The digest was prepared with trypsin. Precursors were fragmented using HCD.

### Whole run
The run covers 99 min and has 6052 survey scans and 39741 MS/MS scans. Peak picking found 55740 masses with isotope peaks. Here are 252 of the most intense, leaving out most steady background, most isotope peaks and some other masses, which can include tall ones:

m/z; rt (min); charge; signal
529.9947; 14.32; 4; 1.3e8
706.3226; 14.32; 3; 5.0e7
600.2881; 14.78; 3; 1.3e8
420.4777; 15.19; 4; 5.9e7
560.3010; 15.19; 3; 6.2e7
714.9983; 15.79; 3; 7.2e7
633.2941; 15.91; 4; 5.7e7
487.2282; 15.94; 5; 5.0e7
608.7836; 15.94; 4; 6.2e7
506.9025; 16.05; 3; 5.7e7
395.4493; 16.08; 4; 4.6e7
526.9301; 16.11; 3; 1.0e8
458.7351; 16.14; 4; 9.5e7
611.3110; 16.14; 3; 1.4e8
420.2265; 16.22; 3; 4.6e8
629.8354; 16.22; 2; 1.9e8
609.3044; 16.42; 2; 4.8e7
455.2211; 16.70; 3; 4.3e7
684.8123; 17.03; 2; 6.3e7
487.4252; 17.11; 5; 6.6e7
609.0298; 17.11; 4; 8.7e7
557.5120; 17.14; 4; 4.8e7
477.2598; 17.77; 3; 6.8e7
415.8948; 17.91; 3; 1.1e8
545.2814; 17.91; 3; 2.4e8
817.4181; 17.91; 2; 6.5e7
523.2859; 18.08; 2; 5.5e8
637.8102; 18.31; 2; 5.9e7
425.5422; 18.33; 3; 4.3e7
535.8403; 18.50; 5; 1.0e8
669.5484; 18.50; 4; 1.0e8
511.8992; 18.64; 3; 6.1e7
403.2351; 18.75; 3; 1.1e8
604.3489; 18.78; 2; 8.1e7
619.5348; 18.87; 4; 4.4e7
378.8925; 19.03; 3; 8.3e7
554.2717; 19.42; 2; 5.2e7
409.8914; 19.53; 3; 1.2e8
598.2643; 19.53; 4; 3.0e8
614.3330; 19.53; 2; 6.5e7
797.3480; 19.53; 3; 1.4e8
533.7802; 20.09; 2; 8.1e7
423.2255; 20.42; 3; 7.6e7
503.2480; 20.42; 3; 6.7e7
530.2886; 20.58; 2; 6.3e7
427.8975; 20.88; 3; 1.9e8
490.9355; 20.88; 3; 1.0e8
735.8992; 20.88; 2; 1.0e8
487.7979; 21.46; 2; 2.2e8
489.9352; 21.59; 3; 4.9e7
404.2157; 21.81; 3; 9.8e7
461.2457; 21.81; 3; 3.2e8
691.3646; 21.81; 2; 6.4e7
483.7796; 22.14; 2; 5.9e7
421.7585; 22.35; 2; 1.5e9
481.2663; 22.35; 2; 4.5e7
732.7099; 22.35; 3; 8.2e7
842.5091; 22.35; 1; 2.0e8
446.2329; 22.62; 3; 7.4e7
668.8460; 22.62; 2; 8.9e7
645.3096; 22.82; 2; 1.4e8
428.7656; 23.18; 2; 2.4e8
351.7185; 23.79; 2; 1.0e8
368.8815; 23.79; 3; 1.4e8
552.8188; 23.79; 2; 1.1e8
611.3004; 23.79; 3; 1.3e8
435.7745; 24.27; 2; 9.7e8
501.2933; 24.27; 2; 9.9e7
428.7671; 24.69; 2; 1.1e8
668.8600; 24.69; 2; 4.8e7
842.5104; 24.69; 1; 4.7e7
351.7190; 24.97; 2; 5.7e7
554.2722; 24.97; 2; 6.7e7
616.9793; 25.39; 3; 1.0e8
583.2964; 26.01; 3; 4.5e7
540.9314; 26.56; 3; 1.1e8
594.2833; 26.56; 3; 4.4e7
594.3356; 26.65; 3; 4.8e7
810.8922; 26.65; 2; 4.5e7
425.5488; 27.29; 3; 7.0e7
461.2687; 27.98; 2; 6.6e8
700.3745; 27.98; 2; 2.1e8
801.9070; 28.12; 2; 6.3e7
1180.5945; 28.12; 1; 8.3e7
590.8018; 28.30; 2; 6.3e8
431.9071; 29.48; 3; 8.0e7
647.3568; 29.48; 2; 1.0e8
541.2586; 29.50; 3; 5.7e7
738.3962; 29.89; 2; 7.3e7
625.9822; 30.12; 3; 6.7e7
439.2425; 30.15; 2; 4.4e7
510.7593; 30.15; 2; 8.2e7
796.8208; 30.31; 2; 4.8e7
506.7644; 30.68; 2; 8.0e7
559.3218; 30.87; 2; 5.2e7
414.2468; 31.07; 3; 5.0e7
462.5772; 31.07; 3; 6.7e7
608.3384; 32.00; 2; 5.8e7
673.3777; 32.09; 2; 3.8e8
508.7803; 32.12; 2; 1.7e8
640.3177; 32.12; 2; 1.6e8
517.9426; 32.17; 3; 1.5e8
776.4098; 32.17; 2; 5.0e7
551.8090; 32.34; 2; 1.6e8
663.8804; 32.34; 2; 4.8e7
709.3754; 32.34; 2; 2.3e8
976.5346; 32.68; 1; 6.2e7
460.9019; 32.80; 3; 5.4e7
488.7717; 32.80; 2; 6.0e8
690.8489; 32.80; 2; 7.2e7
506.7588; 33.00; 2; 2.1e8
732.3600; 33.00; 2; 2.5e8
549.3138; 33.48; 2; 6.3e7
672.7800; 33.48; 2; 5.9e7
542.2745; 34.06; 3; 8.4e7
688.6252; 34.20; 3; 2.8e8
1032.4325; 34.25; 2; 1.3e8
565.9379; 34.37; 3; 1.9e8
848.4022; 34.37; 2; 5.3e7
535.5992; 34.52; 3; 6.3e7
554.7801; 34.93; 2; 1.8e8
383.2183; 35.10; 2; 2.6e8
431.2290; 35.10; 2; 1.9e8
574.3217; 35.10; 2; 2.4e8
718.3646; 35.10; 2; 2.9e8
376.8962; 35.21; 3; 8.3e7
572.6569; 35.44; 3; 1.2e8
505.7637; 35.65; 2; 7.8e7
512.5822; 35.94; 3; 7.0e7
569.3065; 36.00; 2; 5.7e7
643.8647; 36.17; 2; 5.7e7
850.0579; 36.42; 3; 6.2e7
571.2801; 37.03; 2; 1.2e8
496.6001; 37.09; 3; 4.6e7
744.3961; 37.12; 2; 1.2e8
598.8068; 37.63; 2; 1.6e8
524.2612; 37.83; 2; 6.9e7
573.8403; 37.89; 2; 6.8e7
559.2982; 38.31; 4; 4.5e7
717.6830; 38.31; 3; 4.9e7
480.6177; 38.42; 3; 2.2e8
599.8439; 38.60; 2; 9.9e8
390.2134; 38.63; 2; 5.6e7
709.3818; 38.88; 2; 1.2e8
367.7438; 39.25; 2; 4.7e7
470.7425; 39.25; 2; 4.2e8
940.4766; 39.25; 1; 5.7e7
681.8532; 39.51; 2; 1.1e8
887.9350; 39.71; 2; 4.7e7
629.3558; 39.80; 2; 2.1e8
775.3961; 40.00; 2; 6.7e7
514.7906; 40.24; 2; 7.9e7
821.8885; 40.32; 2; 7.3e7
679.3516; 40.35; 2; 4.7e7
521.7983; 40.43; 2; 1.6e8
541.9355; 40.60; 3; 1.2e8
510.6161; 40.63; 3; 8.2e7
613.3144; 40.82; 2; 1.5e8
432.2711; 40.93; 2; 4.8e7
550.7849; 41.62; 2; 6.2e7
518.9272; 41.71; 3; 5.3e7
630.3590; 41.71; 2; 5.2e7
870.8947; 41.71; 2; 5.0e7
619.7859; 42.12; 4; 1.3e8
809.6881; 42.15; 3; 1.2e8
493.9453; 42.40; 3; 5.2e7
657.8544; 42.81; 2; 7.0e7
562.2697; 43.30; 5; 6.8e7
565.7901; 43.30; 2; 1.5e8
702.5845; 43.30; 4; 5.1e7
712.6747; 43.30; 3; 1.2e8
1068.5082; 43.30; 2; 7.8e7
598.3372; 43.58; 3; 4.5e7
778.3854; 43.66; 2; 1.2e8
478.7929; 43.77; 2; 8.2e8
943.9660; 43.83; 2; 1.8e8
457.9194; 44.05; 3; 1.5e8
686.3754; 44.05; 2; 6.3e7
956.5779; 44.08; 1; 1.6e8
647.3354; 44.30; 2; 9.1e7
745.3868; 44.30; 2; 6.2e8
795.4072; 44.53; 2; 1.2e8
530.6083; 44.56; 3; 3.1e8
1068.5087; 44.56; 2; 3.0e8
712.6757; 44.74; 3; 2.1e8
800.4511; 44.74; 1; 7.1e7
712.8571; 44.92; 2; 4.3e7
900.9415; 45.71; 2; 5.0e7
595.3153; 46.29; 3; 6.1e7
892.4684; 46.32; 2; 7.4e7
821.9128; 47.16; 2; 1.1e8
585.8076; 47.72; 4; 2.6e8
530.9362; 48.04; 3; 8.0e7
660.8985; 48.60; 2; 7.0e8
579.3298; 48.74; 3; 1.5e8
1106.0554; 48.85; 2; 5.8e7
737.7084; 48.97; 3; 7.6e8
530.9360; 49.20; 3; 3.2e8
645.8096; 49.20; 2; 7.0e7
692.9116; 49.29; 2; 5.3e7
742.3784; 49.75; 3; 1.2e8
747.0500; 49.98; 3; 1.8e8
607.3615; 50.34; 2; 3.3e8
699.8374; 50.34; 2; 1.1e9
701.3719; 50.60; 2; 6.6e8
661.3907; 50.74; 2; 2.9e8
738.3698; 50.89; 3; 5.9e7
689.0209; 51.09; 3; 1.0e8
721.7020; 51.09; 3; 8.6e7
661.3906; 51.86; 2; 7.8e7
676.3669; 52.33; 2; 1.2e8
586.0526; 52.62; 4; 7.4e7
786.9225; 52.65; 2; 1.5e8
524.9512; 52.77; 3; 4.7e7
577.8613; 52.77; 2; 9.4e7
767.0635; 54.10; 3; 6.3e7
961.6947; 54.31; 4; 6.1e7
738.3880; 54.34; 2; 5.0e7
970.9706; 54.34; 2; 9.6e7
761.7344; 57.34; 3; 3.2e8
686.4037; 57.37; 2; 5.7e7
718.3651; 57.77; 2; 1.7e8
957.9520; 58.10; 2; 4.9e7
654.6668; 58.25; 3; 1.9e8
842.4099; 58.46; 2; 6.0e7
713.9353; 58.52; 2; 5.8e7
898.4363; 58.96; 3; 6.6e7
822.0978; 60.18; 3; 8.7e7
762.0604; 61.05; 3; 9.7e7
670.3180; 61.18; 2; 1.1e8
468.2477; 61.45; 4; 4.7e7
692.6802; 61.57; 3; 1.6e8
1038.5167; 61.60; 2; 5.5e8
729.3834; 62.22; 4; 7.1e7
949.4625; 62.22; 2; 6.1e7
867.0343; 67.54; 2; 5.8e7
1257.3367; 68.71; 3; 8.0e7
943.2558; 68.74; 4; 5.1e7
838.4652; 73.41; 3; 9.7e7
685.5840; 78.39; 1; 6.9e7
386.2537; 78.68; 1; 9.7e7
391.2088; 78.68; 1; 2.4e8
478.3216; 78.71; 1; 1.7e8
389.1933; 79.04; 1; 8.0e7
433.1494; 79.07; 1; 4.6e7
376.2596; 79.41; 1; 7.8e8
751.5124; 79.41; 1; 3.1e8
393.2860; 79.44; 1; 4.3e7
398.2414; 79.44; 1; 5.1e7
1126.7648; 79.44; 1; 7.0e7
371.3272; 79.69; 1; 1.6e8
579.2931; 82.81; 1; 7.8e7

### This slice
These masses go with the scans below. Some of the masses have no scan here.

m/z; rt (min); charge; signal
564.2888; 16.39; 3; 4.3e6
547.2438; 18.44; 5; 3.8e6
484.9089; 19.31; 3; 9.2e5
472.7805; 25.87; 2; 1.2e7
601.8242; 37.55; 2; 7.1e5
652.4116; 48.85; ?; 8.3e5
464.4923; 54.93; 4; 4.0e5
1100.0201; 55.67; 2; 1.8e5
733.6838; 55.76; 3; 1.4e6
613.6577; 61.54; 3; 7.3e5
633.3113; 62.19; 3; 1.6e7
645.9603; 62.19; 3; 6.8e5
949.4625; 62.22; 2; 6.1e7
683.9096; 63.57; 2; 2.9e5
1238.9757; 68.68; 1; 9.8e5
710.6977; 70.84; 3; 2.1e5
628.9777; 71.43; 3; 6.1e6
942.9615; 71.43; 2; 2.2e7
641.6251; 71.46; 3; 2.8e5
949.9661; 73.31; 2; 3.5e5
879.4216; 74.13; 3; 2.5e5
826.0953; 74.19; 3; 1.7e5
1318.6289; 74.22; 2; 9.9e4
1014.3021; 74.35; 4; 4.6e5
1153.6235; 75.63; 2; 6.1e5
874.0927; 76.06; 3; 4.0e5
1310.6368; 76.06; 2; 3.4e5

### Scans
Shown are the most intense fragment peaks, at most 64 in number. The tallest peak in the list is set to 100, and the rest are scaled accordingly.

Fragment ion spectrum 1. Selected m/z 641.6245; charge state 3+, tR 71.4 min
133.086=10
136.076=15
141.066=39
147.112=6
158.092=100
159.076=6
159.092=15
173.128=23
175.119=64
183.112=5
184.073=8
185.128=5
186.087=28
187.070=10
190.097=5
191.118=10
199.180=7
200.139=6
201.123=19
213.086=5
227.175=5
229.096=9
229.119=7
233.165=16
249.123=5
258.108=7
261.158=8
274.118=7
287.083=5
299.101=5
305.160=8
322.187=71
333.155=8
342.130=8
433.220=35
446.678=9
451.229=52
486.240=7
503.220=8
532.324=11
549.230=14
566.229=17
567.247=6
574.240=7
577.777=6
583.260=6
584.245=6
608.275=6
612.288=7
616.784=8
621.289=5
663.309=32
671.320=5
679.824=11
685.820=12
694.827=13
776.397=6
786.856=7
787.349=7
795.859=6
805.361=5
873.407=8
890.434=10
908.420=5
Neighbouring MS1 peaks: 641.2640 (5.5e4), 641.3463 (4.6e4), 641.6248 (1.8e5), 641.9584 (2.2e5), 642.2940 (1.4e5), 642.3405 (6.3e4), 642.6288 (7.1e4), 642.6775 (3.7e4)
Fragment assignments: none
Best match: unassigned

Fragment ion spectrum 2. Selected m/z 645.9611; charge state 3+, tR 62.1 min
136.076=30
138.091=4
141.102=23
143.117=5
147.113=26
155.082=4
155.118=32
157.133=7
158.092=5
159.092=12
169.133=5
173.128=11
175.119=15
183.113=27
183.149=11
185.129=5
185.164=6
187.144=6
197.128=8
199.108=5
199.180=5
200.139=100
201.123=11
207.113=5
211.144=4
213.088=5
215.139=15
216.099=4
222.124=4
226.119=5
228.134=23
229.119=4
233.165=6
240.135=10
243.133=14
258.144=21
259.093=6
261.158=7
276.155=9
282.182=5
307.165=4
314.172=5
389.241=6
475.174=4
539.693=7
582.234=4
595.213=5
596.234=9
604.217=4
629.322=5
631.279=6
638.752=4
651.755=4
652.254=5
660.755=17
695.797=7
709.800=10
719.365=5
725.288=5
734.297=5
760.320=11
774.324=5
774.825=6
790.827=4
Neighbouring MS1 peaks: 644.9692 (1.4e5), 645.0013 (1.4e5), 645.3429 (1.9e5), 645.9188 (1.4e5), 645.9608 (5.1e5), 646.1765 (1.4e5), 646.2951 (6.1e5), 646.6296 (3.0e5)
Fragment assignments: 147.113 -> y1 | 276.155 -> y2 | 389.241 -> y3 | 228.134 -> b2 | 258.144 -> y2-H2O | 725.288 -> y12-NH3^2+ | 200.139 -> a2 | 314.172 -> internal LEA | 136.076 -> immonium Y
Best match: NILEAAFNTNYEEIEK, carrying a calcium ion in place of two protons (+37.947 Da) at an undetermined site
Assignment confidence: weak, 40%

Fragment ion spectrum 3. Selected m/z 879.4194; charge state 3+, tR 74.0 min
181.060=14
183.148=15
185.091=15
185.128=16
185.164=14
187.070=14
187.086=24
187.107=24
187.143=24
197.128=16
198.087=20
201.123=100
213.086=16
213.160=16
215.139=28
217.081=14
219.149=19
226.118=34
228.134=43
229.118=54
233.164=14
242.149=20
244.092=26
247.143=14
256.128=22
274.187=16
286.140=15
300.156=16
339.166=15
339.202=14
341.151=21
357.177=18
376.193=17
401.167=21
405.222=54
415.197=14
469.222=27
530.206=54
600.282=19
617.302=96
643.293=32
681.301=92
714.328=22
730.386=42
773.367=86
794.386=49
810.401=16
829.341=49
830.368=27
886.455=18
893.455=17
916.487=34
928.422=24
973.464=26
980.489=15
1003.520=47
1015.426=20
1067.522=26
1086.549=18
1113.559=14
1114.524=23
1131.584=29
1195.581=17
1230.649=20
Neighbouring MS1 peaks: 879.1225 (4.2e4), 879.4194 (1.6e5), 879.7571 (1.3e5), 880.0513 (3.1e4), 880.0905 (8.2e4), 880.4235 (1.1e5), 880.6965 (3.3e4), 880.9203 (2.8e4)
Fragment assignments: 469.222 -> y3 | 681.301 -> y5 | 341.151 -> y5^2+ | 794.386 -> y6 | 893.455 -> y7 | 980.489 -> y8 | 1067.522 -> y9 | 1195.581 -> y10 | 229.118 -> b2 | 415.197 -> b3 | 405.222 -> y3-CH4SO | 617.302 -> y5-CH4SO | 730.386 -> y6-CH4SO | 916.487 -> y8-CH4SO | 1003.520 -> y9-CH4SO | 1131.584 -> y10-CH4SO | 1230.649 -> y11-CH4SO | 201.123 -> a2 | 286.140 -> internal ADV | 300.156 -> internal IAD | 401.167 -> internal PSSE | 530.206 -> internal PSSEE | 643.293 -> internal PSSEEI
Best match: DIWPSSEEIADVVQSSVLPDM(ox)FR
Assignment confidence: strong, 90%

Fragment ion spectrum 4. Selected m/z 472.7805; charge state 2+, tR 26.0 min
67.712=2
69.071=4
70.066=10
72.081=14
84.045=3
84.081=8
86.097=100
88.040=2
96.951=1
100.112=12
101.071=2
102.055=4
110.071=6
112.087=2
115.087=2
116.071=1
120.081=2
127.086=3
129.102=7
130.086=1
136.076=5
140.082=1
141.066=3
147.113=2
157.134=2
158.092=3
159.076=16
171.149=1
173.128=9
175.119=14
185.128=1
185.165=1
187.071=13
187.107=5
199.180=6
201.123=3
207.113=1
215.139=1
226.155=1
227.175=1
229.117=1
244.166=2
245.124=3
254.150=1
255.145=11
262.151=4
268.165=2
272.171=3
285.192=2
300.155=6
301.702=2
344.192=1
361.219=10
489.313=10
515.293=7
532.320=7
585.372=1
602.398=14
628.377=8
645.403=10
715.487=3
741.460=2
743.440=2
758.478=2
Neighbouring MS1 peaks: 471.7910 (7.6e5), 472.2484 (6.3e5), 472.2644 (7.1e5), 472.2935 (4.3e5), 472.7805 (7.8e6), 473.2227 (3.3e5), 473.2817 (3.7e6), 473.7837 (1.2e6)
Fragment assignments: 175.119 -> y1 | 262.151 -> y2 | 361.219 -> y3 | 532.320 -> y4 | 645.403 -> y5 | 187.071 -> b2 | 300.155 -> b3 | 158.092 -> y1-NH3 | 245.124 -> y2-NH3 | 344.192 -> y3-NH3 | 515.293 -> y4-NH3 | 628.377 -> y5-NH3 | 741.460 -> y6-NH3 | 88.040 -> a1 | 159.076 -> a2 | 157.134 -> internal AI-CO | 185.128 -> internal AI | 187.107 -> internal VS | 199.180 -> internal II-CO | 227.175 -> internal II | 285.192 -> internal IK(carb) | 72.081 -> immonium V | 86.097 -> immonium L/I | 112.087 -> immonium R-NH3
Best match: DAIIK(carb)VSR
Assignment confidence: strong, 90%

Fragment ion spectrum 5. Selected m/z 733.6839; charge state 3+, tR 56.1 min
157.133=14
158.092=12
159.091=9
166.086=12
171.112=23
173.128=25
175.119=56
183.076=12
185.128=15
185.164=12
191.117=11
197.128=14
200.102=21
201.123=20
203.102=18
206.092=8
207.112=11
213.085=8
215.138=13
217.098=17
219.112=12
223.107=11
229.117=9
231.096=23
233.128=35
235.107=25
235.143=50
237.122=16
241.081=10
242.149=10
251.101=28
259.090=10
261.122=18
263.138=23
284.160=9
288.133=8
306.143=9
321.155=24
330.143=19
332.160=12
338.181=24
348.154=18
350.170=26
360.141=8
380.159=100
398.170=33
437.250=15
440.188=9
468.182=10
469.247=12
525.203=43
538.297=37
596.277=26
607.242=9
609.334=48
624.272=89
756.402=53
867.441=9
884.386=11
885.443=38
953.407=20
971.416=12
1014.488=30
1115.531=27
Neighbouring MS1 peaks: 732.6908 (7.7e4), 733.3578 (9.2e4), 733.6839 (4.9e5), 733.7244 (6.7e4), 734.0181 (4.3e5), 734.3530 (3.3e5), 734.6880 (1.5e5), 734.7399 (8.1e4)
Fragment assignments: 175.119 -> y1 | 338.181 -> y2 | 437.250 -> y3 | 538.297 -> y4 | 609.334 -> y5 | 756.402 -> y6 | 885.443 -> y7 | 1014.488 -> y8 | 1115.531 -> y9 | 468.182 -> b4 | 525.203 -> b5 | 624.272 -> b6 | 884.386 -> b8 | 971.416 -> b9 | 158.092 -> y1-NH3 | 321.155 -> y2-NH3 | 867.441 -> y7-H2O | 607.242 -> b6-NH3 | 953.407 -> b9-H2O | 440.188 -> a4 | 596.277 -> a6 | 173.128 -> internal SL-CO | 191.117 -> internal FA-CO | 197.128 -> internal VP | 201.123 -> internal SL | 203.102 -> internal TE-CO | 213.085 -> internal TE-H2O | 215.138 -> internal LT | 219.112 -> internal FA | 223.107 -> internal YS-CO | 231.096 -> internal TE | 233.128 -> internal PY-CO | 235.143 -> internal VY-CO | 241.081 -> internal EE-H2O | 251.101 -> internal YS | 259.090 -> internal EE | 261.122 -> internal PY | 263.138 -> internal VY | 330.143 -> internal PYS-H2O | 348.154 -> internal PYS | 360.141 -> internal TEE
Best match: SENHGVPYSLTEEFATVYR
Assignment confidence: very strong, 99%

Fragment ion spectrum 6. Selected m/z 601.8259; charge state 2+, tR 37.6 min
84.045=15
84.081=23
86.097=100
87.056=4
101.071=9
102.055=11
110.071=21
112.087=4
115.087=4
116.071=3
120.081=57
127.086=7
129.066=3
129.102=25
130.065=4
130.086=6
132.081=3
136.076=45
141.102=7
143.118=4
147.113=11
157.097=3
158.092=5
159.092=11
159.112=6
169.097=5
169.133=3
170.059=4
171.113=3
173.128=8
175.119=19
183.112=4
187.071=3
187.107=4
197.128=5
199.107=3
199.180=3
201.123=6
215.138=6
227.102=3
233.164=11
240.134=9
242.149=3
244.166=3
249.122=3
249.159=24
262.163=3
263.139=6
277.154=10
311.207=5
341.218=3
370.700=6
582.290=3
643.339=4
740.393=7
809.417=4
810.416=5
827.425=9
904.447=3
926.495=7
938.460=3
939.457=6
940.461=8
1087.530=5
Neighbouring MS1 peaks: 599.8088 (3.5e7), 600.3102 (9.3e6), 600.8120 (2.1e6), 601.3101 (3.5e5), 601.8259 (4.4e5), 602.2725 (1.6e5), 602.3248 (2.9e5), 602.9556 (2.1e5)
Fragment assignments: none
Best match: no reliable match

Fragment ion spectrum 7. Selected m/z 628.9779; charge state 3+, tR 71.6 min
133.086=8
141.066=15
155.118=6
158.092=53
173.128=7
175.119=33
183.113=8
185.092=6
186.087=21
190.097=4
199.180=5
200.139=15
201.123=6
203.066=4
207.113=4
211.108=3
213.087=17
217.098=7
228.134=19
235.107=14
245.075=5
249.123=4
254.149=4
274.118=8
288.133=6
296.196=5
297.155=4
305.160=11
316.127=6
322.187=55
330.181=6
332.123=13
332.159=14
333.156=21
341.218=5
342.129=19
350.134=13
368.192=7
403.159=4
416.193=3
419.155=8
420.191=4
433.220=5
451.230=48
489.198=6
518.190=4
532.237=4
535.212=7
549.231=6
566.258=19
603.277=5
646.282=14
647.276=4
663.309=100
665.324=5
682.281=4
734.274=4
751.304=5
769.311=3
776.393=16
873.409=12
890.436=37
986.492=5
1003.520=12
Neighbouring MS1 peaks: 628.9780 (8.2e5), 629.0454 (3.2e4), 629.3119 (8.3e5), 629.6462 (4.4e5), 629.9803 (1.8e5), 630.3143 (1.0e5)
Fragment assignments: 175.119 -> y1 | 322.187 -> y2 | 451.230 -> y3 | 566.258 -> y4 | 663.309 -> y5 | 332.159 -> y5^2+ | 776.393 -> y6 | 890.436 -> y7 | 1003.520 -> y8 | 186.087 -> b2 | 333.156 -> b3 | 420.191 -> b4 | 535.212 -> b5 | 682.281 -> b6 | 769.311 -> b7 | 433.220 -> y3-H2O | 549.231 -> y4-NH3 | 646.282 -> y5-NH3 | 873.409 -> y7-NH3 | 986.492 -> y8-NH3 | 316.127 -> b3-NH3 | 403.159 -> b4-NH3 | 518.190 -> b5-NH3 | 751.304 -> b7-H2O | 158.092 -> a2 | 305.160 -> a3 | 173.128 -> internal SL-CO | 183.113 -> internal SL-H2O | 185.092 -> internal PD-CO | 200.139 -> internal LN-CO | 201.123 -> internal SL | 203.066 -> internal SD | 207.113 -> internal FS-CO | 213.087 -> internal PD | 217.098 -> internal FS-H2O | 228.134 -> internal LN | 235.107 -> internal FS | 245.075 -> internal DE | 332.123 -> internal FSD-H2O | 341.218 -> internal LLN | 342.129 -> internal PDE | 350.134 -> internal FSD | 489.198 -> internal PDEF
Best match: NAFSDFSLLNLPDEFR
Assignment confidence: very strong, 99%

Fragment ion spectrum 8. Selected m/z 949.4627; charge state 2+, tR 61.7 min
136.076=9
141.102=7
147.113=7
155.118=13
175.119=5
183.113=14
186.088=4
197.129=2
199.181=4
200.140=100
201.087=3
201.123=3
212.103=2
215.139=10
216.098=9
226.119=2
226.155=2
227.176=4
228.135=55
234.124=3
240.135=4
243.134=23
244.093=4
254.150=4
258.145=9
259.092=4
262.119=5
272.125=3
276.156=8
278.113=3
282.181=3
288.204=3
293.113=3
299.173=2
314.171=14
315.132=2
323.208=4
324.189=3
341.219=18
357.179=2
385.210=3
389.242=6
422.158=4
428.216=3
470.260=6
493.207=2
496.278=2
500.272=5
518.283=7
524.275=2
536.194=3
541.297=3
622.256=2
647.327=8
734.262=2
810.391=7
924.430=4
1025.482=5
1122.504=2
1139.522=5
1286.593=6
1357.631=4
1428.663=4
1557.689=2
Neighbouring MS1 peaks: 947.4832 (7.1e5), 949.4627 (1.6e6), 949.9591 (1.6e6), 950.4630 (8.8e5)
Fragment assignments: 147.113 -> y1 | 276.156 -> y2 | 389.242 -> y3 | 518.283 -> y4 | 647.327 -> y5 | 810.391 -> y6 | 924.430 -> y7 | 1025.482 -> y8 | 1139.522 -> y9 | 1286.593 -> y10 | 1357.631 -> y11 | 1428.663 -> y12 | 228.135 -> b2 | 341.219 -> b3 | 470.260 -> b4 | 541.297 -> b5 | 258.145 -> y2-H2O | 500.272 -> y4-H2O | 1122.504 -> y9-NH3 | 323.208 -> b3-H2O | 324.189 -> b3-NH3 | 524.275 -> b5-NH3 | 200.140 -> a2 | 199.181 -> internal IL-CO | 201.087 -> internal EA | 215.139 -> internal LE-CO | 216.098 -> internal NT | 227.176 -> internal IL | 234.124 -> internal FN-CO | 243.134 -> internal LE | 259.092 -> internal EE | 262.119 -> internal FN | 272.125 -> internal EAA | 278.113 -> internal NY | 293.113 -> internal YE | 314.171 -> internal LEA | 385.210 -> internal LEAA | 422.158 -> internal YEE | 493.207 -> internal NTNY | 136.076 -> immonium Y
Best match: NILEAAFNTNYEEIEK
Assignment confidence: very strong, 99%

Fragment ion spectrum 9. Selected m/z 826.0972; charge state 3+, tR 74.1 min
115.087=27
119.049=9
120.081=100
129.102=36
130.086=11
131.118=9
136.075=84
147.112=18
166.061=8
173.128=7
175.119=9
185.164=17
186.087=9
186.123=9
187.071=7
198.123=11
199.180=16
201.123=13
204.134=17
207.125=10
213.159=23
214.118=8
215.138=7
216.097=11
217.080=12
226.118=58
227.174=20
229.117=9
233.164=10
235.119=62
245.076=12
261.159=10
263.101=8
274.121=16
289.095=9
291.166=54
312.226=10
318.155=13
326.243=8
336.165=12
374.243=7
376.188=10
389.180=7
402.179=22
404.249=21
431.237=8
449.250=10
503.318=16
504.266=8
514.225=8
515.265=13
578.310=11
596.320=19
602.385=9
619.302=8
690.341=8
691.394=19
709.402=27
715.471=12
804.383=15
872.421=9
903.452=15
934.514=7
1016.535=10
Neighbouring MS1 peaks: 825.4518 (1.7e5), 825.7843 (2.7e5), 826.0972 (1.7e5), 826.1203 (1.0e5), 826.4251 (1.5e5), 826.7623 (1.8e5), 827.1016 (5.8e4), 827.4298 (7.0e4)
Fragment assignments: 147.112 -> y1 | 291.166 -> y3 | 619.302 -> y6 | 690.341 -> y7 | 804.383 -> y8 | 903.452 -> y9 | 1016.535 -> y10 | 274.121 -> b2 | 402.179 -> b3 | 515.265 -> b4 | 872.421 -> b7 | 129.102 -> y1-H2O | 130.086 -> y1-NH3 | 326.243 -> internal LIV | 120.081 -> immonium F
Best match: LC(cam)QLLDEFSQILIVNADNVGSK
Assignment confidence: very strong, 98%

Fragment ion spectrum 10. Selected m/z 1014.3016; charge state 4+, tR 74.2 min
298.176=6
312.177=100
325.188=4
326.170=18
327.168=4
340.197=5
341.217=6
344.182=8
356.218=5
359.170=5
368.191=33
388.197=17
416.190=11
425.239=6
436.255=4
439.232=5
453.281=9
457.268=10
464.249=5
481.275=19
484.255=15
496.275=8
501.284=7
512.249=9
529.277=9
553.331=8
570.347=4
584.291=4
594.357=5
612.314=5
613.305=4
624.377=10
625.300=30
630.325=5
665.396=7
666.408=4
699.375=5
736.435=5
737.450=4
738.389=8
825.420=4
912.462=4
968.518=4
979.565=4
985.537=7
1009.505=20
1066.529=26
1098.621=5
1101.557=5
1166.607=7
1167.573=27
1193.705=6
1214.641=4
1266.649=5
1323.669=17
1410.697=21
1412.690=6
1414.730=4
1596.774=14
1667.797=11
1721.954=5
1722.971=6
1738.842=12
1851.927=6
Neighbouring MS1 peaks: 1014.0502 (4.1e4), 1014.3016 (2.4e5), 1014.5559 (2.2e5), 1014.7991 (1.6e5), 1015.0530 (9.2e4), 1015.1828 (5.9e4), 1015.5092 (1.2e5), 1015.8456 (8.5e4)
Fragment assignments: 312.177 -> y2 | 625.300 -> y5 | 738.389 -> y6 | 825.420 -> y7 | 912.462 -> y8 | 1009.505 -> y9 | 1066.529 -> y10 | 1167.573 -> y11 | 584.291 -> y11^2+ | 1266.649 -> y12 | 1323.669 -> y13 | 1410.697 -> y14 | 1596.774 -> y15 | 1667.797 -> y16 | 1738.842 -> y17 | 1851.927 -> y18 | 1166.607 -> y23^2+ | 416.190 -> b4 | 529.277 -> b5 | 630.325 -> b6 | 985.537 -> b9 | 1098.621 -> b10 | 512.249 -> b5-NH3 | 612.314 -> b6-H2O | 613.305 -> b6-NH3 | 968.518 -> b9-NH3 | 388.197 -> a4 | 501.284 -> a5 | 298.176 -> internal SLP | 325.188 -> internal VAPG | 326.170 -> internal PDI | 341.217 -> internal NIL | 344.182 -> internal TLE | 356.218 -> internal LEI | 359.170 -> internal PNF | 368.191 -> internal PGVN | 425.239 -> internal PDIV | 457.268 -> internal LTLE | 481.275 -> internal PGVNI | 496.275 -> internal PDIVA | 594.357 -> internal PGVNIL
Best match: GPNFLTLEILKPDIVAPGVNILAAWSGVTGPSSLPTDHR picked at isotope +1
Assignment confidence: very strong, 98%

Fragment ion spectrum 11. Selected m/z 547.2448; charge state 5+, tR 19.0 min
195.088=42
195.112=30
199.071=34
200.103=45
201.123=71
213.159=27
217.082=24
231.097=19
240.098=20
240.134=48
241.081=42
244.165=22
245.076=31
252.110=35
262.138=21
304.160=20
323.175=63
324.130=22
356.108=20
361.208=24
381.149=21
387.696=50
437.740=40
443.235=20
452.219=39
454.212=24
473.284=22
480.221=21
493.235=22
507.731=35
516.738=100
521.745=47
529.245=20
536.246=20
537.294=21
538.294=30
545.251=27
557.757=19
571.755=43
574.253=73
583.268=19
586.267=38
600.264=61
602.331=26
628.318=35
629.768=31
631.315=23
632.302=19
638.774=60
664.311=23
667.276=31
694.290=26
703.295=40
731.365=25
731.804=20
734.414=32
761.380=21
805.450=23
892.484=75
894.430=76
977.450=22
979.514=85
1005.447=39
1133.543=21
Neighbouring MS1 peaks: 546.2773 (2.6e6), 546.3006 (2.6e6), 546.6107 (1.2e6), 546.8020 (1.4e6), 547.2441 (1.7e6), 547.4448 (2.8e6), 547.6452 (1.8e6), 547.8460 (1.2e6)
Fragment assignments: 304.160 -> y2 | 323.175 -> y5^2+ | 387.696 -> y6^2+ | 452.219 -> y7^2+ | 516.738 -> y8^2+ | 574.253 -> y9^2+ | 638.774 -> y10^2+ | 703.295 -> y11^2+ | 1005.447 -> y16^2+ | 195.088 -> b1 | 252.110 -> b2 | 381.149 -> b3 | 454.212 -> b7^2+ | 600.264 -> b9^2+ | 664.311 -> b10^2+ | 529.245 -> b12^3+ | 443.235 -> y3-NH3 | 628.318 -> y5-NH3 | 507.731 -> y8-H2O^2+ | 629.768 -> y10-H2O^2+ | 694.290 -> y11-H2O^2+
Best match: (cam)-HGEWRPSYEKEEDEEEGQRER
Assignment confidence: moderate, 75%
Next best: H(cam)GEWRPSYEKEEDEEEGQRER (very weak, 5%)
Same sequence; the site is what is uncertain.

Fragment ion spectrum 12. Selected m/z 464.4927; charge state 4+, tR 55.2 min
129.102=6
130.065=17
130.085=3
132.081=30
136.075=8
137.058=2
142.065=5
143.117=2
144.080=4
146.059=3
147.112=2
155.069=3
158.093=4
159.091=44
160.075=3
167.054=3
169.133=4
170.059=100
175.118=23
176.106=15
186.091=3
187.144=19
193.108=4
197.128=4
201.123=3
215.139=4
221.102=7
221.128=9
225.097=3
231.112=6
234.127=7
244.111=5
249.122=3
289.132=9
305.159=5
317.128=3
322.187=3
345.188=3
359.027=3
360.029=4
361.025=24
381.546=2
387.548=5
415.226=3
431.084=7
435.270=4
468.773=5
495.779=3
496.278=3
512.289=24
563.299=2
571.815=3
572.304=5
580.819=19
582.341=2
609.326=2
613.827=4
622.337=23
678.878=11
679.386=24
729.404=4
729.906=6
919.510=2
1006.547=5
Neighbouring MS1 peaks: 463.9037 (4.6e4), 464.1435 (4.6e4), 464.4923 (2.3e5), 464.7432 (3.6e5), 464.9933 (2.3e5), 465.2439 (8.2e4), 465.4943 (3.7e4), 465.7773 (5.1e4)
Fragment assignments: 175.118 -> y1 | 322.187 -> y2 | 435.270 -> y3 | 582.341 -> y4 | 679.386 -> y5 | 468.773 -> y7^2+ | 512.289 -> y8^2+ | 580.819 -> y9^2+ | 387.548 -> y9^3+ | 158.093 -> y1-NH3 | 305.159 -> y2-NH3 | 919.510 -> y7-NH3 | 1006.547 -> y8-NH3 | 571.815 -> y9-H2O^2+ | 572.304 -> y9-NH3^2+ | 345.188 -> internal STR | 159.091 -> immonium W
Best match: WFTLM(ox)HSTRPFIFR
Assignment confidence: very strong, 99%

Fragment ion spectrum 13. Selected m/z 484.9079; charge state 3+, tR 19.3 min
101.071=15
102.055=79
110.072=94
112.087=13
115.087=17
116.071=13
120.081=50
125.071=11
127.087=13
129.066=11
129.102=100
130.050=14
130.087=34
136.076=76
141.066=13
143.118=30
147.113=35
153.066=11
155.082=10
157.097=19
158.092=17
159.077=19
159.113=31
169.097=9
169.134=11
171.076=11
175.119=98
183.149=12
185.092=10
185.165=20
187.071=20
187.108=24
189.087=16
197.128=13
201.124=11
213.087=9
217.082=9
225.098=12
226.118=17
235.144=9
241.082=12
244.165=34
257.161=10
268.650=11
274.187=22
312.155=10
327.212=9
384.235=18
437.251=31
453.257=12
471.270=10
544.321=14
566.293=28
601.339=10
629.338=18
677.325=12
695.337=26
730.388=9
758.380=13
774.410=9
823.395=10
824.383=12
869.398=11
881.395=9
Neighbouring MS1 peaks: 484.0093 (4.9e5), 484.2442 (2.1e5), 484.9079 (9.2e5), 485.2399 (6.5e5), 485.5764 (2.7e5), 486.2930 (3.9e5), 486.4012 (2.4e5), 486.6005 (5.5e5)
Fragment assignments: 175.119 -> y1 | 274.187 -> y2 | 437.251 -> y3 | 566.293 -> y4 | 695.337 -> y5 | 824.383 -> y6 | 881.395 -> y7 | 327.212 -> b3 | 384.235 -> b4 | 471.270 -> b5 | 629.338 -> b7 | 758.380 -> b8 | 158.092 -> y1-NH3 | 257.161 -> y2-NH3 | 677.325 -> y5-H2O | 453.257 -> b5-H2O | 601.339 -> a7 | 730.388 -> a8 | 102.055 -> immonium E | 112.087 -> immonium R-NH3 | 136.076 -> immonium Y
Best match: RGIGSTGEEEYVR
Assignment confidence: very strong, 99%

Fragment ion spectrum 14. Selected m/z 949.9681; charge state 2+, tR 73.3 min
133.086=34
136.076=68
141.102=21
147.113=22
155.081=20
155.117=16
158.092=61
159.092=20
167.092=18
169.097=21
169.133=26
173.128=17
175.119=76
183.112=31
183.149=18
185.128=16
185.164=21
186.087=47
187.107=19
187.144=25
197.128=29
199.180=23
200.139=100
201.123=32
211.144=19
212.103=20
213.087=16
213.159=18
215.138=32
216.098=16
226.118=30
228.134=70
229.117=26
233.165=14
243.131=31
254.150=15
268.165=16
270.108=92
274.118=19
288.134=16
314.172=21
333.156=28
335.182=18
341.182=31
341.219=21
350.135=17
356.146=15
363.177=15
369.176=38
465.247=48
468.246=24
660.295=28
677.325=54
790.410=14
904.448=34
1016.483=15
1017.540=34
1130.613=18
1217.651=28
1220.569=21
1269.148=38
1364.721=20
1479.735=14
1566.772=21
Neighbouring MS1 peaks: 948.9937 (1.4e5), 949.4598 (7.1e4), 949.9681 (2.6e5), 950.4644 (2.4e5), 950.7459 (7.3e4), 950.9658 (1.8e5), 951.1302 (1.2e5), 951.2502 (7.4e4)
Compared with scan 7, this peptide measures about 14.01 Da heavier. Shared peaks include that scan's b2, b3 and y1. Moved by the same mass: scan 7's y3 to 465.247, y5 to 677.325, y6 to 790.410, y7 to 904.448, y8 to 1017.540.
Fragment assignments: 175.119 -> y1 | 465.247 -> y3 | 677.325 -> y5 | 790.410 -> y6 | 904.448 -> y7 | 1017.540 -> y8 | 1130.613 -> y9 | 1217.651 -> y10 | 1364.721 -> y11 | 1479.735 -> y12 | 1566.772 -> y13 | 186.087 -> b2 | 333.156 -> b3 | 660.295 -> y5-NH3 | 158.092 -> a2 | 341.219 -> internal LLN | 350.135 -> internal FSD | 356.146 -> internal PDE(me)
Best match: NAFSDFSLLNLPDE(me)FR
Assignment confidence: strong, 85%

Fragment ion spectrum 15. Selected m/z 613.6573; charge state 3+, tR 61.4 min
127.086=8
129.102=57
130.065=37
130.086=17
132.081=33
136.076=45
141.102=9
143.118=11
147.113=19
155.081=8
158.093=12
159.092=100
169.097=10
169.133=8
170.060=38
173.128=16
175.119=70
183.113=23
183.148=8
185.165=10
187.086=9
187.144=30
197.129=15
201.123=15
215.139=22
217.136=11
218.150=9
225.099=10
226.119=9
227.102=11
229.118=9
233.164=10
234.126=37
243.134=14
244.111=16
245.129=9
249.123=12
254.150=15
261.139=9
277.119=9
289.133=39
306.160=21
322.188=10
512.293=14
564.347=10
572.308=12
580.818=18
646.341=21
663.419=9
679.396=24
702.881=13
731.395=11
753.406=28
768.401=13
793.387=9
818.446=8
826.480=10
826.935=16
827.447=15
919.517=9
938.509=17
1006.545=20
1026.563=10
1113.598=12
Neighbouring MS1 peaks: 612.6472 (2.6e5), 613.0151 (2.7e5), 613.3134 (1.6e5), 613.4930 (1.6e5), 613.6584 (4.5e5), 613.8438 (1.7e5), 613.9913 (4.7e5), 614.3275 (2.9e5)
Relative to scan 12, the neutral mass is about 15.99 Da lighter. Recurring here: that scan's y1, y2, y5, y8^2+ and y9^2+.
Fragment assignments: 175.119 -> y1 | 322.188 -> y2 | 679.396 -> y5 | 512.293 -> y8^2+ | 580.818 -> y9^2+ | 646.341 -> y10^2+ | 702.881 -> y11^2+ | 753.406 -> y12^2+ | 826.935 -> y13^2+ | 158.093 -> y1-NH3 | 919.517 -> y7-NH3 | 1006.545 -> y8-NH3 | 572.308 -> y9-NH3^2+ | 306.160 -> a2 | 159.092 -> immonium W
Best match: WFTLMHSTRPFIFR
Assignment confidence: very strong, 99%

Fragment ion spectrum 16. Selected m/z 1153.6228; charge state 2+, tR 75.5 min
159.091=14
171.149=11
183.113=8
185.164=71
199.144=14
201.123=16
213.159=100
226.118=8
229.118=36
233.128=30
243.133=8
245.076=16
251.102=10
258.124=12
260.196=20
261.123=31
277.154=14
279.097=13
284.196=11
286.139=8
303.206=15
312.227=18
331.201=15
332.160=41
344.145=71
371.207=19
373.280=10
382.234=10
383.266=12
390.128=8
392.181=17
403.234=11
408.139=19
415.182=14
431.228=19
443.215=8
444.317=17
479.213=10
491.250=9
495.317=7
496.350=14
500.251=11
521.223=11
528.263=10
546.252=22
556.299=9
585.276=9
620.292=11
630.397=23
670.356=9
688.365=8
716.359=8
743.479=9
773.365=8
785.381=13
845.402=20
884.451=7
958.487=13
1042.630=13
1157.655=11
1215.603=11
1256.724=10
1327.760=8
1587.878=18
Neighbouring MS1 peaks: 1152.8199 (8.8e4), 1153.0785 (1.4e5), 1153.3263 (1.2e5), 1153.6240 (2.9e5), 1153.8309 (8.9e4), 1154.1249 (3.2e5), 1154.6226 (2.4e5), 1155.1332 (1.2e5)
Fragment assignments: 260.196 -> y2 | 373.280 -> y3 | 444.317 -> y4 | 630.397 -> y5 | 743.479 -> y6 | 1042.630 -> y9 | 1157.655 -> y10 | 1256.724 -> y11 | 1327.760 -> y12 | 1587.878 -> y14 | 213.159 -> b2 | 312.227 -> b3 | 556.299 -> b5 | 185.164 -> a2 | 286.139 -> internal AVD | 332.160 -> internal PYA | 344.145 -> internal VED | 371.207 -> internal IWA | 390.128 -> internal EDY-H2O | 408.139 -> internal EDY | 415.182 -> internal DGLE | 431.228 -> internal PYAV | 443.215 -> internal VVED | 500.251 -> internal EIWA | 546.252 -> internal PYAVD | 159.091 -> immonium W
Best match: LVVEDYPYAVDGLEIWAIIK
Assignment confidence: very strong, 99%

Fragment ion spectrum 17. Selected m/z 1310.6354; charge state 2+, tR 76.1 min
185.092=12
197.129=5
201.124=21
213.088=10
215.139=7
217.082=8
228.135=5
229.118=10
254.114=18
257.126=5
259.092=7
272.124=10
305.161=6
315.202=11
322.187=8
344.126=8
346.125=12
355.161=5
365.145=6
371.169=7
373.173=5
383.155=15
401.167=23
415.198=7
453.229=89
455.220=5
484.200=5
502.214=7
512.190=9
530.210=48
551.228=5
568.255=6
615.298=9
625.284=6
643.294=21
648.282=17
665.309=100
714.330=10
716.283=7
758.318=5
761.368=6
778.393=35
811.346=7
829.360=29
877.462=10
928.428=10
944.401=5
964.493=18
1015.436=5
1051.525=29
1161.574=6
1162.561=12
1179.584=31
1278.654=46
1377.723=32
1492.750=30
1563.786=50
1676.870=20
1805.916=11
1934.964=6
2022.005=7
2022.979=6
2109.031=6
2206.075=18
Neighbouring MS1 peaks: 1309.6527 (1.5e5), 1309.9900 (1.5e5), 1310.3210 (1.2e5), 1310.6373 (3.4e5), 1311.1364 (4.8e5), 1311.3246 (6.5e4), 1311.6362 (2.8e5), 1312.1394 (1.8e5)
Compared with scan 3, the neutral mass is about 15.98 Da lighter. Recurring here: that scan's b2 and b3. Moved by the same mass: scan 3's y5 to 665.309, y6 to 778.393, y7 to 877.462, y8 to 964.493, y9 to 1051.525.
Fragment assignments: 322.187 -> y2 | 453.229 -> y3 | 568.255 -> y4 | 665.309 -> y5 | 778.393 -> y6 | 877.462 -> y7 | 964.493 -> y8 | 1051.525 -> y9 | 1179.584 -> y10 | 1278.654 -> y11 | 1377.723 -> y12 | 1492.750 -> y13 | 1563.786 -> y14 | 1676.870 -> y15 | 1805.916 -> y16 | 1934.964 -> y17 | 2022.005 -> y18 | 2109.031 -> y19 | 2206.075 -> y20 | 229.118 -> b2 | 415.198 -> b3 | 944.401 -> b8 | 305.161 -> y2-NH3 | 551.228 -> y4-NH3 | 648.282 -> y5-NH3 | 761.368 -> y6-NH3 | 1161.574 -> y10-H2O | 1162.561 -> y10-NH3 | 201.124 -> a2 | 185.092 -> internal PS | 213.088 -> internal PD | 217.082 -> internal SE | 228.135 -> internal VQ | 254.114 -> internal PSS-H2O | 259.092 -> internal EE | 272.124 -> internal PSS | 344.126 -> internal PDM | 346.125 -> internal SEE | 371.169 -> internal WPS | 401.167 -> internal PSSE | 530.210 -> internal PSSEE | 643.294 -> internal PSSEEI
Best match: DIWPSSEEIADVVQSSVLPDMFR
Assignment confidence: very strong, 99%

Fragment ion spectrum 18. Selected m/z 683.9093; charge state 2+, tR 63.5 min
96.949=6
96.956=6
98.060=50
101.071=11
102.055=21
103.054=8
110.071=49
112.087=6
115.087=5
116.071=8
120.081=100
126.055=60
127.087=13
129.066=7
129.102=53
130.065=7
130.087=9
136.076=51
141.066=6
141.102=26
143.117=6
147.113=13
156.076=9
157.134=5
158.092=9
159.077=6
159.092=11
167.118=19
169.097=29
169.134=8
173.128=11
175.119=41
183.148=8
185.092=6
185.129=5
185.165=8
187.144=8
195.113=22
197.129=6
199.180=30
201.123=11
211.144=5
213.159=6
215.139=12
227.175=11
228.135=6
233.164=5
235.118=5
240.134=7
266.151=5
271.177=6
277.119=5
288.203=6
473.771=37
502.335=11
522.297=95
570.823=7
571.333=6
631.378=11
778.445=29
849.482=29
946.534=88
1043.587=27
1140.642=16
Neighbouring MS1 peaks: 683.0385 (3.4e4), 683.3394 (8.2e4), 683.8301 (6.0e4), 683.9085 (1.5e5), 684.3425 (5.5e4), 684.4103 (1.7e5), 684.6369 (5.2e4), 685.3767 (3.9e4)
Fragment assignments: 175.119 -> y1 | 288.203 -> y2 | 502.335 -> y4 | 631.378 -> y5 | 778.445 -> y6 | 849.482 -> y7 | 946.534 -> y8 | 473.771 -> y8^2+ | 1043.587 -> y9 | 522.297 -> y9^2+ | 1140.642 -> y10 | 570.823 -> y10^2+ | 227.175 -> b2 | 158.092 -> y1-NH3 | 271.177 -> y2-NH3 | 199.180 -> a2 | 141.102 -> internal PA-CO | 167.118 -> internal PP-CO | 169.097 -> internal PA | 183.148 -> internal IP-CO | 187.144 -> internal TL-CO | 195.113 -> internal PP | 197.129 -> internal TL-H2O | 211.144 -> internal IP | 215.139 -> internal TL | 266.151 -> internal PPA | 277.119 -> internal FE | 102.055 -> immonium E | 112.087 -> immonium R-NH3 | 120.081 -> immonium F
Best match: LIPPPAFETLLR
Assignment confidence: very strong, 99%

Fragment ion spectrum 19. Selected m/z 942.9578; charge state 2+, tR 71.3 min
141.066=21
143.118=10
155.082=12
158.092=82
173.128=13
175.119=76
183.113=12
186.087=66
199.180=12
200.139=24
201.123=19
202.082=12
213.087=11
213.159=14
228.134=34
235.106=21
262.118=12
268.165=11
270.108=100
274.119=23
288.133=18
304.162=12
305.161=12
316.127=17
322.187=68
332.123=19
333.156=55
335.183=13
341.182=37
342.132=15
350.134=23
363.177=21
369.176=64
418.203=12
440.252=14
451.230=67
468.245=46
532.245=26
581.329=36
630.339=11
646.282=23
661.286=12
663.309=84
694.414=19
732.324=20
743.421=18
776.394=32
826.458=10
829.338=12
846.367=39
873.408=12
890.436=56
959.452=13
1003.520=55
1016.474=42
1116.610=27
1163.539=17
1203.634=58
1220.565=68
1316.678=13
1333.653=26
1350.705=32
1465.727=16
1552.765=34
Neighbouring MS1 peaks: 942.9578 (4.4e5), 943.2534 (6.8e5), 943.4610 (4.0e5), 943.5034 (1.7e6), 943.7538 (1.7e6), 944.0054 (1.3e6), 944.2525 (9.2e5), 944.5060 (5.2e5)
Same neutral mass as scan 7, in a different charge state and at about the same time. The peaks in common include scan 7's b3, y1, y2, y3, y5, y6, y7 and y8.
Fragment assignments: 175.119 -> y1 | 322.187 -> y2 | 451.230 -> y3 | 663.309 -> y5 | 776.394 -> y6 | 890.436 -> y7 | 1003.520 -> y8 | 1116.610 -> y9 | 1203.634 -> y10 | 1350.705 -> y11 | 1465.727 -> y12 | 1552.765 -> y13 | 186.087 -> b2 | 333.156 -> b3 | 646.282 -> y5-NH3 | 873.408 -> y7-NH3 | 316.127 -> b3-NH3 | 158.092 -> a2 | 305.161 -> a3 | 200.139 -> internal LN-CO | 213.087 -> internal PD | 228.134 -> internal LN | 235.106 -> internal FS | 332.123 -> internal FSD-H2O | 342.132 -> internal PDE | 350.134 -> internal FSD
Best match: NAFSDFSLLNLPDEFR
Assignment confidence: very strong, 99%
Likely also present: LSPGDVVIIPAGHPVAITASSNLNLLGFGINAENNER, 4+, precursor 943.25. Ions: 201.123 -> b2 | 304.162 -> y2 | 418.203 -> y3 | 532.245 -> y4 | 661.286 -> y5 | 732.324 -> y6 | 846.367 -> y7 | 959.452 -> y8 | 1016.474 -> y9 | 1163.539 -> y10 | 1220.565 -> y11 | 1333.653 -> y12

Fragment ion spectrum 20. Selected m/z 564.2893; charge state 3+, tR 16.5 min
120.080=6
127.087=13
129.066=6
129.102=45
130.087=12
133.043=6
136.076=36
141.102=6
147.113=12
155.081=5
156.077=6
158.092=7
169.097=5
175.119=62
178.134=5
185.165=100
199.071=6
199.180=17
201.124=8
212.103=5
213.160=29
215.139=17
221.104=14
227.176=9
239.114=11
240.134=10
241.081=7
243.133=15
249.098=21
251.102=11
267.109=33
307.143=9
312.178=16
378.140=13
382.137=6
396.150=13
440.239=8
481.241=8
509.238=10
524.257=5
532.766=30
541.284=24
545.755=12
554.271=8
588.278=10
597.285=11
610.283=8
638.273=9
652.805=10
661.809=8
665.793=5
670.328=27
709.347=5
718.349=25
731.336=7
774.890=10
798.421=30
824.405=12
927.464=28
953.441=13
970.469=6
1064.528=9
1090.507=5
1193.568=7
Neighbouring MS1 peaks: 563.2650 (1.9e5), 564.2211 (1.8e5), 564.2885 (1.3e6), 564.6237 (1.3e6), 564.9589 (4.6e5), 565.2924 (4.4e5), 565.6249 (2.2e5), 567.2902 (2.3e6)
Fragment assignments: none
Best match: unidentified

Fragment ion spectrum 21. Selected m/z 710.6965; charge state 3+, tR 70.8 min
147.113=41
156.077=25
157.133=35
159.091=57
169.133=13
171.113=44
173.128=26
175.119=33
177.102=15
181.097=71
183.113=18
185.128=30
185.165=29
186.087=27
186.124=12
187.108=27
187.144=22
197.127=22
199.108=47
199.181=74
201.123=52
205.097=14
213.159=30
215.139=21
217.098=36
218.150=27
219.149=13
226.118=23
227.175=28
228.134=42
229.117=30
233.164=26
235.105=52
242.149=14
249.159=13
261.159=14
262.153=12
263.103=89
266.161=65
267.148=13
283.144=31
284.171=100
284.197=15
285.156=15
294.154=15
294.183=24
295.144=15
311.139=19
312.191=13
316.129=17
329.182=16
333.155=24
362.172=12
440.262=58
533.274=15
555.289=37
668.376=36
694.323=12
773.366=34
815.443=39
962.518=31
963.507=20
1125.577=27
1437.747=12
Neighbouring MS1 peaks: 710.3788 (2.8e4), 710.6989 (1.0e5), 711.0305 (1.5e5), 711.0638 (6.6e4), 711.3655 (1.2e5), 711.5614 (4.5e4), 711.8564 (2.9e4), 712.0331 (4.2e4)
Fragment assignments: 147.113 -> y1 | 284.171 -> y2 | 440.262 -> y4 | 555.289 -> y5 | 668.376 -> y6 | 815.443 -> y7 | 962.518 -> y8 | 1125.577 -> y9 | 263.103 -> b2 | 362.172 -> b3 | 694.323 -> b6 | 266.161 -> y2-H2O | 267.148 -> y2-NH3 | 773.366 -> b7-H2O | 235.105 -> a2 | 285.156 -> internal VQG | 294.154 -> internal GVH | 294.183 -> internal PTI-H2O | 312.191 -> internal PTI | 333.155 -> internal QGF
Best match: FDVQGFPTIYFFIDGVHK
Assignment confidence: very strong, 99%

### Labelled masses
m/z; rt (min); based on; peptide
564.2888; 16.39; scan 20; unknown
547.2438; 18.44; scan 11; (cam)-HGEWRPSYEKEEDEEEGQRER (site uncertain)
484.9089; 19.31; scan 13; RGIGSTGEEEYVR
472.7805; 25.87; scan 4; DAIIK(carb)VSR
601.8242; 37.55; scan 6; unknown
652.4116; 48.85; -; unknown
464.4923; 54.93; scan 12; WFTLM(ox)HSTRPFIFR
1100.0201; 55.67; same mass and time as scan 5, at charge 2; SENHGVPYSLTEEFATVYR
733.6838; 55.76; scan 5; SENHGVPYSLTEEFATVYR
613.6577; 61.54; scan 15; WFTLMHSTRPFIFR
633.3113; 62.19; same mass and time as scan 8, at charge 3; NILEAAFNTNYEEIEK
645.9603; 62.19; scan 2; NILEAAFNTNYEEIEK with a calcium ion in place of two protons (+37.947 Da) (unlocalised) (only a guess)
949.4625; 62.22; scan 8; NILEAAFNTNYEEIEK
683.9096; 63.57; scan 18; LIPPPAFETLLR
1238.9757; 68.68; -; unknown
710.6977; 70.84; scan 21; FDVQGFPTIYFFIDGVHK
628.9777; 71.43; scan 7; NAFSDFSLLNLPDEFR
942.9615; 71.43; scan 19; NAFSDFSLLNLPDEFR
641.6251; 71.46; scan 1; unknown
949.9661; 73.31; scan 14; NAFSDFSLLNLPDE(me)FR
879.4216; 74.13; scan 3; DIWPSSEEIADVVQSSVLPDM(ox)FR
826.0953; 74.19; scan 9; LC(cam)QLLDEFSQILIVNADNVGSK
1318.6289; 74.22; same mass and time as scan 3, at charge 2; DIWPSSEEIADVVQSSVLPDM(ox)FR
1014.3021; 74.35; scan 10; GPNFLTLEILKPDIVAPGVNILAAWSGVTGPSSLPTDHR picked at isotope +1
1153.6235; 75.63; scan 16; LVVEDYPYAVDGLEIWAIIK
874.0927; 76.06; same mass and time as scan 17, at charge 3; DIWPSSEEIADVVQSSVLPDMFR
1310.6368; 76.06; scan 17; DIWPSSEEIADVVQSSVLPDMFR